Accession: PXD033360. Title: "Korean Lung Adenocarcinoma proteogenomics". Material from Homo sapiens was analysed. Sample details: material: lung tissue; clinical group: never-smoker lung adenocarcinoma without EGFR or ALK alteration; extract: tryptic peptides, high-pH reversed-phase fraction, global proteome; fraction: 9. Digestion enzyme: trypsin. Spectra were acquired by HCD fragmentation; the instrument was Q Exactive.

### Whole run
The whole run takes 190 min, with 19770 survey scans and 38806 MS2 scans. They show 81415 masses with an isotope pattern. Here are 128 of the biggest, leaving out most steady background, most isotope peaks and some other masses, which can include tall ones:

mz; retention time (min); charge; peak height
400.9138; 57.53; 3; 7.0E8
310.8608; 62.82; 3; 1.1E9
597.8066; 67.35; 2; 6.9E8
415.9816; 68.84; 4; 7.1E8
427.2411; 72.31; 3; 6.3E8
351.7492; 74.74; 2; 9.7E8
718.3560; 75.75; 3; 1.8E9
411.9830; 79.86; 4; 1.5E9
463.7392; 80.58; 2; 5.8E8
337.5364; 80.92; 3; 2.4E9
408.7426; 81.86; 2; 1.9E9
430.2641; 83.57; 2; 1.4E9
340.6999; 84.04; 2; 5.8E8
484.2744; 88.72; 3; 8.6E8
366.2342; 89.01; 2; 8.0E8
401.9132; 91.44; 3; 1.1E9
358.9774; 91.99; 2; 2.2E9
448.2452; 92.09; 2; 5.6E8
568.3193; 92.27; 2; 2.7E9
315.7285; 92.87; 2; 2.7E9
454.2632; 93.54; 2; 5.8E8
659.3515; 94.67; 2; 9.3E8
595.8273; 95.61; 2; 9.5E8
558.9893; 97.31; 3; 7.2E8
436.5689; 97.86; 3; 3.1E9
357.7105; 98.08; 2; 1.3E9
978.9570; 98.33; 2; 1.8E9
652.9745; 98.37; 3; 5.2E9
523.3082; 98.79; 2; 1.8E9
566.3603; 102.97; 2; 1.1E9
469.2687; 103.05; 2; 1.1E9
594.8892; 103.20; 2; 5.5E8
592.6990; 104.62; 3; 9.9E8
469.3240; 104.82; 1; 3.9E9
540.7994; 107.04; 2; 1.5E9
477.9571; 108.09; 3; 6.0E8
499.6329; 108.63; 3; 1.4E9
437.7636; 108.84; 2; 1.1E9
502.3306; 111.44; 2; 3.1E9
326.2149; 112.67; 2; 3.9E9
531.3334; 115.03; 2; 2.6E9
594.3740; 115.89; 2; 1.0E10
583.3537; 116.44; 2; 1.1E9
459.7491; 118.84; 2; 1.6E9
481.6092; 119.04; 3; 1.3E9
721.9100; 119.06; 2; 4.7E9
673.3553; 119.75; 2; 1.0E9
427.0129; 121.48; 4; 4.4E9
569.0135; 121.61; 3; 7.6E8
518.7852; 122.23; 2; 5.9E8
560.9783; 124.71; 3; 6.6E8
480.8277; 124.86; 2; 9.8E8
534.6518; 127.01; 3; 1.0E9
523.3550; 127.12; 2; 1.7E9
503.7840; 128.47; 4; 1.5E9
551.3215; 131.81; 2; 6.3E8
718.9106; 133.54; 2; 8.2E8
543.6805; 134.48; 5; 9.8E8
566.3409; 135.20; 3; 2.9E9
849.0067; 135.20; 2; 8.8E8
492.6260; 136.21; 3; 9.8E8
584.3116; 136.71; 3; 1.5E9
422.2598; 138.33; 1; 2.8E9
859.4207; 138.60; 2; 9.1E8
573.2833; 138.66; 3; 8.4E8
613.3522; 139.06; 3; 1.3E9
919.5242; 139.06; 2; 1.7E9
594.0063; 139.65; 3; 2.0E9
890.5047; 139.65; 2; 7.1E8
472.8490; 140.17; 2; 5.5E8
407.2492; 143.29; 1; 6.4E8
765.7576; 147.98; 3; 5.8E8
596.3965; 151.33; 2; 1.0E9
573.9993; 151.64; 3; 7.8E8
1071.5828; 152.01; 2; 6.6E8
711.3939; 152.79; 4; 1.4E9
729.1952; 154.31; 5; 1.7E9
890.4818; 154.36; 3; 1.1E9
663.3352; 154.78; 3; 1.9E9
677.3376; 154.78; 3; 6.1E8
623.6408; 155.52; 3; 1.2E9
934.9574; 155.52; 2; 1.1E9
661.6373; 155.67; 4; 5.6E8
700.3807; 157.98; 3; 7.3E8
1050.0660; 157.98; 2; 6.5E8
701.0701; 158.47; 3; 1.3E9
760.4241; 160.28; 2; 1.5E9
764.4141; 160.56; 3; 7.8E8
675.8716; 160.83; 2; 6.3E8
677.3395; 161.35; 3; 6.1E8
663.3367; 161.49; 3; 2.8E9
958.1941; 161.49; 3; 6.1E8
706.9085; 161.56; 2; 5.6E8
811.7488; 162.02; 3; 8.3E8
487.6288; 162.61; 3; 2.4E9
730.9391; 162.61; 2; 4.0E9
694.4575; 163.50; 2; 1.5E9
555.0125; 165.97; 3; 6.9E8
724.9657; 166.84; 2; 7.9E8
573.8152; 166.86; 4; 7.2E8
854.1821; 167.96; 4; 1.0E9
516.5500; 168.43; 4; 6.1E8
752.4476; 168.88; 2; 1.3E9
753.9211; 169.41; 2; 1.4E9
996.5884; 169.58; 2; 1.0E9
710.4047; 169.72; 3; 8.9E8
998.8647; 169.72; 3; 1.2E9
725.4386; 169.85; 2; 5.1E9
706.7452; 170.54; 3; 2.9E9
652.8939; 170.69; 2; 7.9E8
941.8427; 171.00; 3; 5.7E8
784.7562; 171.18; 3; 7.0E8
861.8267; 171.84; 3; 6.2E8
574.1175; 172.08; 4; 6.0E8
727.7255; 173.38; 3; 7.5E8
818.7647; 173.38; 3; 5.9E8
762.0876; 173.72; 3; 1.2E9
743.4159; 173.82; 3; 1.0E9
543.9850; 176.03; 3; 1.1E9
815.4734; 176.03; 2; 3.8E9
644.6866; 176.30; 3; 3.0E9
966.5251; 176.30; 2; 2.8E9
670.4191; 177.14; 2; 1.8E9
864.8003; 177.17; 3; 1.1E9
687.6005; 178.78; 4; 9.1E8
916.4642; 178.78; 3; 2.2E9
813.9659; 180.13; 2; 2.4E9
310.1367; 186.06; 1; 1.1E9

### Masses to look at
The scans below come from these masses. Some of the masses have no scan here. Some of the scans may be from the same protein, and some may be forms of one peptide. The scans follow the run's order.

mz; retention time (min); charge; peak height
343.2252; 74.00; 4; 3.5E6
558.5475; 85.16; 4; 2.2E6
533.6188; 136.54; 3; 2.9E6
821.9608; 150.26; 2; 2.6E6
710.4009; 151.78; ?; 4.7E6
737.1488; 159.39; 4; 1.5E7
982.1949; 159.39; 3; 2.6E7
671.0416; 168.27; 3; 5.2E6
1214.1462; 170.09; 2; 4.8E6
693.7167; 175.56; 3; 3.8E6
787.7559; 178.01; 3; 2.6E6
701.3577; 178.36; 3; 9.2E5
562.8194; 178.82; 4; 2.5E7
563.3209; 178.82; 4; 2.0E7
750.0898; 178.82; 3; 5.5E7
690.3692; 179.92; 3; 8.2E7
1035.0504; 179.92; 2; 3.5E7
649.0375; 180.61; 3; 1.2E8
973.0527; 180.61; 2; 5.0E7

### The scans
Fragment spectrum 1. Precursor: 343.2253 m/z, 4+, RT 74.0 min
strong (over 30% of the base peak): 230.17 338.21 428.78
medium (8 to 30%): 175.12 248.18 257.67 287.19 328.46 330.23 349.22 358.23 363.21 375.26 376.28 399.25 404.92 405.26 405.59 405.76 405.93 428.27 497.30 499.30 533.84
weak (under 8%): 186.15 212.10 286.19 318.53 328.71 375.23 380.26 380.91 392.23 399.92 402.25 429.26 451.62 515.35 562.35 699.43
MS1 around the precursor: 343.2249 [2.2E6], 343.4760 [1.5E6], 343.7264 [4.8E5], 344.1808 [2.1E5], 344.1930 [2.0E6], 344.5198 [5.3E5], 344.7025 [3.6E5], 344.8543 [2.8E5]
Best match: (+229.16)-GARPNIRK(+229.16) - 0.99
Protein: Collagen alpha-6(VI) chain (COL6A6, A6NMZ7)
Assigned peaks: 230.17 is tag ion, 257.67 is b3 2+, 286.19 is y5 3+, 287.19 is b1, 330.23 is a2, 358.23 is b2, 363.21 is b5 2+, 376.28 is y1, 380.26 is y4 2+, 428.78 is y5 2+, 497.30 is b3-NH3, 515.35 is y2-NH3, 533.84 is y7-NH3 2+

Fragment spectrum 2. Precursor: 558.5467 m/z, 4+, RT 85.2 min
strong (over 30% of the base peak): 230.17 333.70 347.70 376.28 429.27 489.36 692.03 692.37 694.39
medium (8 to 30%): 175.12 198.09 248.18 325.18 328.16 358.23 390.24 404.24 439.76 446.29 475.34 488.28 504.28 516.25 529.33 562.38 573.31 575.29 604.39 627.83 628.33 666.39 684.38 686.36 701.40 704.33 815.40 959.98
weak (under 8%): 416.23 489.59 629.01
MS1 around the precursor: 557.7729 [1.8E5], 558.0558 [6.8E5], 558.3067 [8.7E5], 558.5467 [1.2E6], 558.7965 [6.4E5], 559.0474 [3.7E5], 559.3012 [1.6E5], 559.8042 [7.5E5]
Best match: (+229.16)-QAQHLAETGSNM(+15.99)NDLK(+229.16) - 0.90
Protein: Superkiller complex protein 3 (SKIC3, Q6PGP7)
Assigned peaks: 230.17 is tag ion, 347.70 is b4 2+, 358.23 is b1, 376.28 is y1, 404.24 is b5 2+, 429.27 is b2, 439.76 is b6 2+, 489.36 is y2, 504.28 is b7 2+, 529.33 is a3, 604.39 is y3, 666.39 is a4, 694.39 is b4, 701.40 is y4-NH3, 704.33 is y11-NH3 2+

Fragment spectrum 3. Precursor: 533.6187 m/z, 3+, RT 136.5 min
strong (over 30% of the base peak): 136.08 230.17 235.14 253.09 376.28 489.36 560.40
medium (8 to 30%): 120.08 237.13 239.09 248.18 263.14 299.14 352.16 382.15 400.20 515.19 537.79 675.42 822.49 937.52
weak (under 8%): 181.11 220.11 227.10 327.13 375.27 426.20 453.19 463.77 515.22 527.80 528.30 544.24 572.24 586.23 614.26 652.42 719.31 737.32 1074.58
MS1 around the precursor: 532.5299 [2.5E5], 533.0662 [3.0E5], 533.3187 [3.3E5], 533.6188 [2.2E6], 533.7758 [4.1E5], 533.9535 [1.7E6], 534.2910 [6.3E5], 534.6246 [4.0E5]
Best match: VYYVHDFDALK(+229.16) - 0.99
Protein: Collagen alpha-6(VI) chain (COL6A6, A6NMZ7)
Assigned peaks: 120.08 is imm(F), 136.08 is imm(Y), 230.17 is tag ion, 235.14 is a2, 237.13 is internal-VH, 253.09 is internal-HD, 263.14 is b2, 299.14 is internal-YY-CO, 327.13 is internal-YY, 352.16 is internal-VHD, 376.28 is y1, 400.20 is internal-YVH, 426.20 is b3, 489.36 is y2, 515.19 is internal-HDFD, 515.22 is internal-YVHD, 537.79 is y7 2+, 560.40 is y3, 675.42 is y4, 822.49 is y5, 937.52 is y6, 1074.58 is y7

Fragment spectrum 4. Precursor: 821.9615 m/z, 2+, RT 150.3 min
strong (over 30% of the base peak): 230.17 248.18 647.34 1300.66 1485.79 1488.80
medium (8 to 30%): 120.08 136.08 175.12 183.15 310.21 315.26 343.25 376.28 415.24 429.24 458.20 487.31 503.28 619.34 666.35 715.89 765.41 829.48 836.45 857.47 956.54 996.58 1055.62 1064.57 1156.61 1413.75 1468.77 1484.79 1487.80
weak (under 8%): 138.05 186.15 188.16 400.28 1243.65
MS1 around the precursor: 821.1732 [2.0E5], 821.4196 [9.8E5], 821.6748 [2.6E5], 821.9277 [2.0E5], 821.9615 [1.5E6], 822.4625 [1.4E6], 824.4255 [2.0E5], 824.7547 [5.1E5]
Best match: (+229.16)-LGSC(+57.02)PIVVLNGER - 0.99
Protein: Cytochrome P450 1B1 (CYP1B1, Q16678)
Assigned peaks: 175.12 is y1, 230.17 is tag ion, 310.21 is internal-PIV, 315.26 is a1, 343.25 is b1, 400.28 is b2, 458.20 is y4-NH3, 487.31 is b3, 619.34 is a4, 647.34 is b4, 829.48 is a6, 857.47 is b6, 956.54 is b7, 996.58 is y9, 1055.62 is b8, 1156.61 is y10, 1243.65 is y11, 1300.66 is y12

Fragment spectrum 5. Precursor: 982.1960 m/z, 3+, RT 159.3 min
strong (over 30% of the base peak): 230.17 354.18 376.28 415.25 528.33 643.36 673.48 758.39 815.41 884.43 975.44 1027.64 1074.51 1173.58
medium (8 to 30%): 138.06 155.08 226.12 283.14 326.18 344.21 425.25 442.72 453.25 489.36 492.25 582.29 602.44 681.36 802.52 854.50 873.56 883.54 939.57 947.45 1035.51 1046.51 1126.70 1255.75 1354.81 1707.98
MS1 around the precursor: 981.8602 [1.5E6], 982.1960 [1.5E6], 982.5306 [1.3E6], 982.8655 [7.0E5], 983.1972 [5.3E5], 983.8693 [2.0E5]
Best match: (+229.16)-NAIDDGC(+57.02)VVPGAGAVEVAM(+15.99)AEALIK(+229.16) - 0.90
Protein: T-complex protein 1 subunit zeta (CCT6A, P40227)
Assigned peaks: 155.08 is internal-PG, 226.12 is internal-PGA, 230.17 is tag ion, 283.14 is internal-PGAG, 344.21 is b1, 354.18 is internal-PGAGA, 376.28 is y1, 415.25 is b2, 453.25 is internal-PGAGAV, 489.36 is y2, 528.33 is b3, 602.44 is y3, 643.36 is b4, 673.48 is y4, 758.39 is b5, 802.52 is y5, 815.41 is b6, 873.56 is y6, 947.45 is a7, 975.44 is b7, 1027.64 is y8-CH4SO, 1046.51 is a8, 1074.51 is b8, 1126.70 is y9-CH4SO, 1173.58 is b9, 1255.75 is y10-CH4SO, 1354.81 is y11-CH4SO, 1707.98 is y16-CH4SO

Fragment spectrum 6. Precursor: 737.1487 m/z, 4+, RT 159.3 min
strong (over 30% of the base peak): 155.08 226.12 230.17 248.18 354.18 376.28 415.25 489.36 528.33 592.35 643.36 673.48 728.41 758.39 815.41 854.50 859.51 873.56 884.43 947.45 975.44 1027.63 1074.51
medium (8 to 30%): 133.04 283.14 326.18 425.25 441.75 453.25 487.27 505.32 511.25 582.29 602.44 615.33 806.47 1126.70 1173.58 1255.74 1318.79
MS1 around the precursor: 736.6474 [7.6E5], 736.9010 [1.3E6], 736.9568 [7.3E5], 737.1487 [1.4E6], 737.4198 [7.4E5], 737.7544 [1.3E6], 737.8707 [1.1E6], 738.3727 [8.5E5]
Best match: (+229.16)-NAIDDGC(+57.02)VVP(+15.99)GAGAVEVAMAEALIK(+229.16) as its M+1 isotope - 0.55; (+229.16)-NAIDDGC(+57.02)VVPGAGAVEVAM(+15.99)AEALIK(+229.16) as its M+1 isotope - 0.35
Protein: T-complex protein 1 subunit zeta (CCT6A, P40227)
Assigned peaks, taking the likeliest candidate: 133.04 is imm(C(cam)), 230.17 is tag ion, 376.28 is y1, 415.25 is b2, 489.36 is y2, 528.33 is b3, 602.44 is y3, 643.36 is b4, 673.48 is y4, 758.39 is b5, 815.41 is b6, 873.56 is y6, 947.45 is a7, 975.44 is b7, 1074.51 is b8, 1173.58 is b9

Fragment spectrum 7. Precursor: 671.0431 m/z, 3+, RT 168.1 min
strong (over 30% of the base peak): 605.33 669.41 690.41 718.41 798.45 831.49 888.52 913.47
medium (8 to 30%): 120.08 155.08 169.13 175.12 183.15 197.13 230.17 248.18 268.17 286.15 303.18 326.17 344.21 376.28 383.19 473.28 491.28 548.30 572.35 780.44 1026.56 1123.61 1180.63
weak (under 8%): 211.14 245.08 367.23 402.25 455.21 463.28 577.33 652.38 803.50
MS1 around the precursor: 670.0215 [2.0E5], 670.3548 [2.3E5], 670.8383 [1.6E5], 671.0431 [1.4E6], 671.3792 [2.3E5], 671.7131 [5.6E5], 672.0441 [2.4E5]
Best match: (+229.16)-NFGGLLGPLDEPVAVQR - 0.99
Protein: Xylosyltransferase 2 (XYLT2, Q9H1B5)
Assigned peaks: 120.08 is imm(F), 155.08 is internal-GP, 169.13 is internal-PV-CO, 175.12 is y1, 183.15 is internal-PL-CO, 197.13 is internal-PV, 211.14 is internal-PL, 230.17 is tag ion, 245.08 is internal-DE, 268.17 is internal-LGP, 286.15 is y2-NH3, 303.18 is y2, 326.17 is internal-PLD, 344.21 is b1, 367.23 is internal-PVAV, 383.19 is internal-GPLD, 402.25 is y3, 455.21 is internal-PLDE, 463.28 is a2, 473.28 is y4, 491.28 is b2, 548.30 is b3, 572.35 is y5, 577.33 is a4, 605.33 is b4, 652.38 is y6-NH3, 669.41 is y6, 690.41 is a5, 718.41 is b5, 780.44 is y7-H2O, 798.45 is y7, 803.50 is a6, 831.49 is b6, 888.52 is b7, 913.47 is y8, 1026.56 is y9, 1123.61 is y10, 1180.63 is y11

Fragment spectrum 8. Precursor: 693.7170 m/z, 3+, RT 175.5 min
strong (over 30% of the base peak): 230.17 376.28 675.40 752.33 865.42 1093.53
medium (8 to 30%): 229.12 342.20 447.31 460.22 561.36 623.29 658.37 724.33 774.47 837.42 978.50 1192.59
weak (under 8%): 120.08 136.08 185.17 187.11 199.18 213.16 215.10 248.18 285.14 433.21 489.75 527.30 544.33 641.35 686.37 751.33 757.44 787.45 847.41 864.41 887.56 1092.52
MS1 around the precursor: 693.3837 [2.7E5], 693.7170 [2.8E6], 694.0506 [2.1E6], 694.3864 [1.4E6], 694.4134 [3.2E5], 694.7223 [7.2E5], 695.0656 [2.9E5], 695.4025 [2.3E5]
Best match: (+229.16)-DDYELIDVLVNNAK(+229.16) - 0.99
Protein: Superkiller complex protein 3 (SKIC3, Q6PGP7)
Assigned peaks: 136.08 is imm(Y), 185.17 is internal-VL-CO, 187.11 is internal-DV-CO, 213.16 is internal-VL, 215.10 is internal-DV, 229.12 is internal-ID, 230.17 is tag ion, 342.20 is internal-LID, 376.28 is y1, 447.31 is y2, 460.22 is b2, 544.33 is y3-NH3, 561.36 is y3, 623.29 is b3, 658.37 is y4-NH3, 675.40 is y4, 724.33 is a4, 752.33 is b4, 757.44 is y5-NH3, 774.47 is y5, 837.42 is a5, 847.41 is b5-H2O, 865.42 is b5, 887.56 is y6, 978.50 is b6, 1093.53 is b7, 1192.59 is b8

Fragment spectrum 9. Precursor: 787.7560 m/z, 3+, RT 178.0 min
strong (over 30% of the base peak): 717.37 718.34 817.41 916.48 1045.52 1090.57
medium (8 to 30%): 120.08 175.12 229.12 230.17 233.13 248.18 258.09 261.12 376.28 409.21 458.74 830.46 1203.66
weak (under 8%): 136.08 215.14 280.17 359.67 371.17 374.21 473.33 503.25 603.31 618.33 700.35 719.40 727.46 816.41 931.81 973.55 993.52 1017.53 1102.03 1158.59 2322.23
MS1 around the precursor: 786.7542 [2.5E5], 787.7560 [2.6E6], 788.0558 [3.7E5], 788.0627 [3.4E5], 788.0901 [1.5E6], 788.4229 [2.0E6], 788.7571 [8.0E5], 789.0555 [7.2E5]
Best match: (+229.16)-C(+57.02)NVDVVEILPYLPC(+57.02)LTAR - 0.99
Protein: Mitochondrial antiviral-signaling protein (MAVS, Q7Z434)
Assigned peaks: 136.08 is imm(Y), 175.12 is y1, 215.14 is internal-LT, 229.12 is internal-VE, 230.17 is tag ion, 233.13 is internal-PY-CO, 258.09 is internal-PC(+57.02), 261.12 is internal-PY, 371.17 is internal-LPC(+57.02), 374.21 is internal-LPY, 603.31 is b3, 700.35 is y6-NH3, 717.37 is y6, 718.34 is b4, 817.41 is b5, 830.46 is y7, 916.48 is b6, 993.52 is y8, 1017.53 is a7, 1045.52 is b7, 1090.57 is y9, 1158.59 is b8, 1203.66 is y10

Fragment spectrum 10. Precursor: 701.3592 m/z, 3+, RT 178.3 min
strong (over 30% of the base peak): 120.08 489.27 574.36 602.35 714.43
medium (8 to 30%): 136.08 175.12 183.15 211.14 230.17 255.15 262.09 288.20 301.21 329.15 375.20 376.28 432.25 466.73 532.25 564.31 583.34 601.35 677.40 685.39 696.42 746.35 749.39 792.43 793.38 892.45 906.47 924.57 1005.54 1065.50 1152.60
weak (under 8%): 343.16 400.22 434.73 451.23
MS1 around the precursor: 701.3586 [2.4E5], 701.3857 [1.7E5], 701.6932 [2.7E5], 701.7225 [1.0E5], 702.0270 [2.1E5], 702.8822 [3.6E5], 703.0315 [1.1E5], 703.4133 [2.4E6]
Best match: (+229.16)-AMGIM(+15.99)NSFVNDIFERI - 0.99
Protein: Histone H2B type 1-J (H2BC11, P06899) (or a close relative)
Assigned peaks: 120.08 is imm(F), 230.17 is tag ion, 262.09 is internal-M(+15.99)N, 288.20 is y2, 301.21 is b1, 329.15 is internal-VND, 343.16 is internal-NDI, 400.22 is y3-NH3, 432.25 is b2, 489.27 is b3, 564.31 is y4, 574.36 is a4, 602.35 is b4, 677.40 is y5, 685.39 is b5-CH4SO, 749.39 is b5, 792.43 is y6, 906.47 is y7, 1005.54 is y8, 1152.60 is y9

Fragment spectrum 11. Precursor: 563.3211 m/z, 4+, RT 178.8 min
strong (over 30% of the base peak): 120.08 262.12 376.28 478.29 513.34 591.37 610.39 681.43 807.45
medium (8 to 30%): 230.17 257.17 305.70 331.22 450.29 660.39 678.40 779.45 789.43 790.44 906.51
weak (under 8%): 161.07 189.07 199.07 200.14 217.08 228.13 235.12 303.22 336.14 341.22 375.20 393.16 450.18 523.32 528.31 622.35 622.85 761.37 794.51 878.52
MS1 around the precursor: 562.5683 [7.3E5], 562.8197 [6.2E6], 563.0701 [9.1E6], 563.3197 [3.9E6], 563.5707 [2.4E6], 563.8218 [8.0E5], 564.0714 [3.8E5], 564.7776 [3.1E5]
Best match: (+229.16)-TFLSEVVGMFNIAPHK(+229.16) as its M+2 isotope - 0.99
Protein: Collagen alpha-6(VI) chain (COL6A6, A6NMZ7)
Assigned peaks: 120.08 is imm(F), 161.07 is internal-GM-CO, 189.07 is internal-GM, 199.07 is internal-SE-H2O, 200.14 is internal-NI-CO, 217.08 is internal-SE, 228.13 is internal-NI, 230.17 is tag ion, 235.12 is internal-PH, 257.17 is y2 2+, 262.12 is internal-FN, 303.22 is a1, 305.70 is y3 2+, 331.22 is b1, 336.14 is internal-GMF, 341.22 is y4 2+, 375.20 is internal-FNI, 376.28 is y1, 393.16 is internal-MFN, 450.18 is internal-GMFN, 450.29 is a2, 478.29 is b2, 513.34 is y2, 528.31 is y7 2+, 591.37 is b3, 610.39 is y3, 622.35 is y9 2+, 622.85 is y9 2+ 13C, 660.39 is b4-H2O, 678.40 is b4, 681.43 is y4, 779.45 is a5, 789.43 is b5-H2O, 790.44 is b5-H2O 13C, 794.51 is y5, 807.45 is b5, 878.52 is a6, 906.51 is b6

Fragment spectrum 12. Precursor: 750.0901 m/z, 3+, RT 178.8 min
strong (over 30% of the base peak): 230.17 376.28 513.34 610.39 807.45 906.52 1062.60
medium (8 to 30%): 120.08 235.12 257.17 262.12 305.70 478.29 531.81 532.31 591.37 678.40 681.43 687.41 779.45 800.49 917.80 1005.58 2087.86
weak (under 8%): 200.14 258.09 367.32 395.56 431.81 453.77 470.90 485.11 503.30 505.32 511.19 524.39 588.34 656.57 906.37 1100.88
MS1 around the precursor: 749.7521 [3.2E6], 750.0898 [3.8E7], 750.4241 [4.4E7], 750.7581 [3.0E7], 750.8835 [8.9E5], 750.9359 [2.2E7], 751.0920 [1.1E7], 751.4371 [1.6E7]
Best match: (+229.16)-TFLSEVVGMFNIAPHK(+229.16) - 0.99
Protein: Collagen alpha-6(VI) chain (COL6A6, A6NMZ7)
Assigned peaks: 120.08 is imm(F), 230.17 is tag ion, 235.12 is internal-PH, 257.17 is y2 2+, 262.12 is internal-FN, 305.70 is y3 2+, 376.28 is y1, 478.29 is b2, 513.34 is y2, 591.37 is b3, 610.39 is y3, 678.40 is b4, 681.43 is y4, 779.45 is a5, 807.45 is b5, 906.52 is b6, 1005.58 is b7, 1062.60 is b8

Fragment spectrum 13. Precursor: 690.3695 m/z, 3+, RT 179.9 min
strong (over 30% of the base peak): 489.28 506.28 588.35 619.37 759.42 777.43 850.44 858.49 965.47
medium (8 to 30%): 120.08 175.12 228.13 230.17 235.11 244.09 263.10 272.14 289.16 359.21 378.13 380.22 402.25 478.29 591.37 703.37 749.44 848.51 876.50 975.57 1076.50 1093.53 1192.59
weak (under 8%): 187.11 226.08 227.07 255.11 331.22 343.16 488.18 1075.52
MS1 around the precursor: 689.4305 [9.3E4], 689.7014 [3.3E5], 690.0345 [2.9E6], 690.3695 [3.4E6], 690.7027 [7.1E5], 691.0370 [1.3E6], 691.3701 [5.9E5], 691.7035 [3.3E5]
Best match: (+229.16)-EFLASVVQDFDVSLNR as its M+1 isotope - 0.99
Protein: Collagen alpha-6(VI) chain (COL6A6, A6NMZ7)
Assigned peaks: 120.08 is imm(F), 175.12 is y1, 187.11 is internal-SV, 228.13 is internal-VQ, 230.17 is tag ion, 235.11 is internal-DF-CO, 244.09 is internal-QD, 263.10 is internal-DF, 272.14 is y2-NH3, 289.16 is y2, 331.22 is a1, 343.16 is internal-VQD, 359.21 is b1, 378.13 is internal-DFD, 402.25 is y3, 478.29 is a2, 489.28 is y4, 506.28 is b2, 588.35 is y5, 591.37 is a3, 619.37 is b3, 703.37 is y6, 749.44 is a5, 759.42 is b5-H2O, 777.43 is b5, 848.51 is a6, 850.44 is y7, 858.49 is b6-H2O, 876.50 is b6, 965.47 is y8, 975.57 is b7, 1075.52 is y9-H2O, 1076.50 is y9-NH3, 1093.53 is y9, 1192.59 is y10

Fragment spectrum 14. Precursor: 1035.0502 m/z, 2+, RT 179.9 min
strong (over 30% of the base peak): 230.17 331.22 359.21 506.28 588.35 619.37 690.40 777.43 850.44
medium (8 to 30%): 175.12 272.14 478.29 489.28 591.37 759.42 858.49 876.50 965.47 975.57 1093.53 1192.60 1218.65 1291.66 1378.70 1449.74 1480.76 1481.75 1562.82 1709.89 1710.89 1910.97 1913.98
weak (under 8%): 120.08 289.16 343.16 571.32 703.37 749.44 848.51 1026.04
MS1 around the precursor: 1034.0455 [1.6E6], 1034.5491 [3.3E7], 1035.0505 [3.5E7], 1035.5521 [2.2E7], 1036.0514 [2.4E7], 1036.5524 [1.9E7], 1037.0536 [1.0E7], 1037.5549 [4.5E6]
Best match: (+229.16)-EFLASVVQDFDVSLNR as its M+1 isotope - 0.99
Protein: Collagen alpha-6(VI) chain (COL6A6, A6NMZ7)
Assigned peaks: 120.08 is imm(F), 175.12 is y1, 230.17 is tag ion, 272.14 is y2-NH3, 289.16 is y2, 331.22 is a1, 343.16 is internal-VQD, 359.21 is b1, 478.29 is a2, 489.28 is y4, 506.28 is b2, 571.32 is y5-NH3, 588.35 is y5, 591.37 is a3, 619.37 is b3, 690.40 is b4, 703.37 is y6, 749.44 is a5, 759.42 is b5-H2O, 777.43 is b5, 848.51 is a6, 850.44 is y7, 858.49 is b6-H2O, 876.50 is b6, 965.47 is y8, 975.57 is b7, 1026.04 is precursor-NH3 2+, 1093.53 is y9, 1192.60 is y10, 1218.65 is b9, 1291.66 is y11, 1378.70 is y12, 1449.74 is y13, 1480.76 is b11, 1481.75 is b11 13C, 1562.82 is y14, 1709.89 is y15, 1710.89 is y15 13C

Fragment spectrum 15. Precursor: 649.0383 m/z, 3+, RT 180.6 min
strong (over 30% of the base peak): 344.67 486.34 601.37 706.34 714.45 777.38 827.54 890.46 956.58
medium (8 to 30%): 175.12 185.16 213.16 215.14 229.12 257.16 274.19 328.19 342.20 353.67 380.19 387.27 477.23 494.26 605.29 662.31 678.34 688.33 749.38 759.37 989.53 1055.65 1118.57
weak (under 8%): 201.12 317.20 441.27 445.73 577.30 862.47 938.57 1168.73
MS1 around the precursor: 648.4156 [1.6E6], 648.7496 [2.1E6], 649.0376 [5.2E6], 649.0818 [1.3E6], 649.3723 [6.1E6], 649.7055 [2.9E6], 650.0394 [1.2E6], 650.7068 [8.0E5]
Best match: (+229.16)-SC(+57.02)QTALVEILDVIVR - 0.99
Protein: Isoleucine--tRNA ligase, mitochondrial (IARS2, Q9NSE4)
Assigned peaks: 175.12 is y1, 185.16 is internal-LV-CO, 201.12 is internal-VE-CO, 213.16 is internal-LV, 229.12 is internal-VE, 257.16 is y2-NH3, 274.19 is y2, 317.20 is b1, 328.19 is internal-LDV, 342.20 is internal-LVE, 387.27 is y3, 441.27 is internal-ILDV, 477.23 is b2, 486.34 is y4, 577.30 is a3, 601.37 is y5, 605.29 is b3, 678.34 is a4, 688.33 is b4-H2O, 706.34 is b4, 714.45 is y6, 749.38 is a5, 759.37 is b5-H2O, 777.38 is b5, 827.54 is y7, 862.47 is a6, 890.46 is b6, 938.57 is y8-H2O, 956.58 is y8, 989.53 is b7, 1055.65 is y9, 1118.57 is b8, 1168.73 is y10

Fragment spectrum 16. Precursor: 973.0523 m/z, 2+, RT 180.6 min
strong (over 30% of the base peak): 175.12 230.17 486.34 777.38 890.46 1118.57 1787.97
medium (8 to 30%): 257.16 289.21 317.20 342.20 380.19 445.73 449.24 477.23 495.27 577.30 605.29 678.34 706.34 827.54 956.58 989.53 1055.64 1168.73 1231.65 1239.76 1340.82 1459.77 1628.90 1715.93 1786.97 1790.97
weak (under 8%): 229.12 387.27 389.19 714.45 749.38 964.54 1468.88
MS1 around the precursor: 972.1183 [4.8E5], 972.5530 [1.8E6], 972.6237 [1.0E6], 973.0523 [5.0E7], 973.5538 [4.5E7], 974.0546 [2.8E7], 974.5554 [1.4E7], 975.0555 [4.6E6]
Same neutral mass as scan 15, in a different charge state and at about the same time. The peaks in common include scan 15's y1, y3, y4, y6, y7, y8, y9 and y10.
Best match: (+229.16)-SC(+57.02)QTALVEILDVIVR - 0.99
Protein: Isoleucine--tRNA ligase, mitochondrial (IARS2, Q9NSE4)
Assigned peaks: 175.12 is y1, 229.12 is internal-VE, 230.17 is tag ion, 257.16 is y2-NH3, 289.21 is a1, 317.20 is b1, 342.20 is internal-LVE, 387.27 is y3, 449.24 is a2, 477.23 is b2, 486.34 is y4, 577.30 is a3, 605.29 is b3, 678.34 is a4, 706.34 is b4, 714.45 is y6, 749.38 is a5, 777.38 is b5, 827.54 is y7, 890.46 is b6, 956.58 is y8, 964.54 is precursor-NH3 2+, 989.53 is b7, 1055.64 is y9, 1118.57 is b8, 1168.73 is y10, 1231.65 is b9, 1239.76 is y11, 1340.82 is y12, 1459.77 is b11, 1468.88 is y13, 1628.90 is y14

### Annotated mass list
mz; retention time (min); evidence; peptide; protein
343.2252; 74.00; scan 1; (+229.16)-GARPNIRK(+229.16); COL6A6
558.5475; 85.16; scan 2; (+229.16)-QAQHLAETGSNM(+15.99)NDLK(+229.16); SKIC3
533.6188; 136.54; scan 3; VYYVHDFDALK(+229.16); COL6A6
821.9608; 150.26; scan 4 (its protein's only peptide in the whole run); (+229.16)-LGSC(+57.02)PIVVLNGER; CYP1B1 (rests on one peptide)
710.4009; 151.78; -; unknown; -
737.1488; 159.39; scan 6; (+229.16)-NAIDDGC(+57.02)VVP(+15.99)GAGAVEVAMAEALIK(+229.16) as its M+1 isotope (site uncertain); CCT6A
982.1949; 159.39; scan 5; (+229.16)-NAIDDGC(+57.02)VVPGAGAVEVAM(+15.99)AEALIK(+229.16); CCT6A
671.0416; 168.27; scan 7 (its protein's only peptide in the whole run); (+229.16)-NFGGLLGPLDEPVAVQR; XYLT2 (rests on one peptide)
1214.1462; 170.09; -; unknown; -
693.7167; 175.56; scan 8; (+229.16)-DDYELIDVLVNNAK(+229.16); SKIC3
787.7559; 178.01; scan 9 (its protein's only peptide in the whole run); (+229.16)-C(+57.02)NVDVVEILPYLPC(+57.02)LTAR; MAVS (rests on one peptide)
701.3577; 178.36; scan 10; (+229.16)-AMGIM(+15.99)NSFVNDIFERI; H2BC11 (or a close relative)
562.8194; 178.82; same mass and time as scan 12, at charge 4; (+229.16)-TFLSEVVGMFNIAPHK(+229.16); COL6A6
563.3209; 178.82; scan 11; (+229.16)-TFLSEVVGMFNIAPHK(+229.16) as its M+2 isotope; COL6A6
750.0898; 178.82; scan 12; (+229.16)-TFLSEVVGMFNIAPHK(+229.16); COL6A6
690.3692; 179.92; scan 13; (+229.16)-EFLASVVQDFDVSLNR as its M+1 isotope; COL6A6
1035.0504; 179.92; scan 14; (+229.16)-EFLASVVQDFDVSLNR as its M+1 isotope; COL6A6
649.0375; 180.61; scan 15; (+229.16)-SC(+57.02)QTALVEILDVIVR; IARS2
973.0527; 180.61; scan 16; (+229.16)-SC(+57.02)QTALVEILDVIVR; IARS2

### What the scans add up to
- Scans 1, 3, 11, 12, 13 and 14: 4 peptides of Collagen alpha-6(VI) chain (COL6A6, A6NMZ7). These scans cover residues 457-472, 590-600, 717-724 and 1021-1036 of its 2263 residues.
- Scans 2 and 8: 2 peptides of Superkiller complex protein 3 (SKIC3, Q6PGP7). These scans cover residues 789-804 and 1534-1547 of its 1564 residues.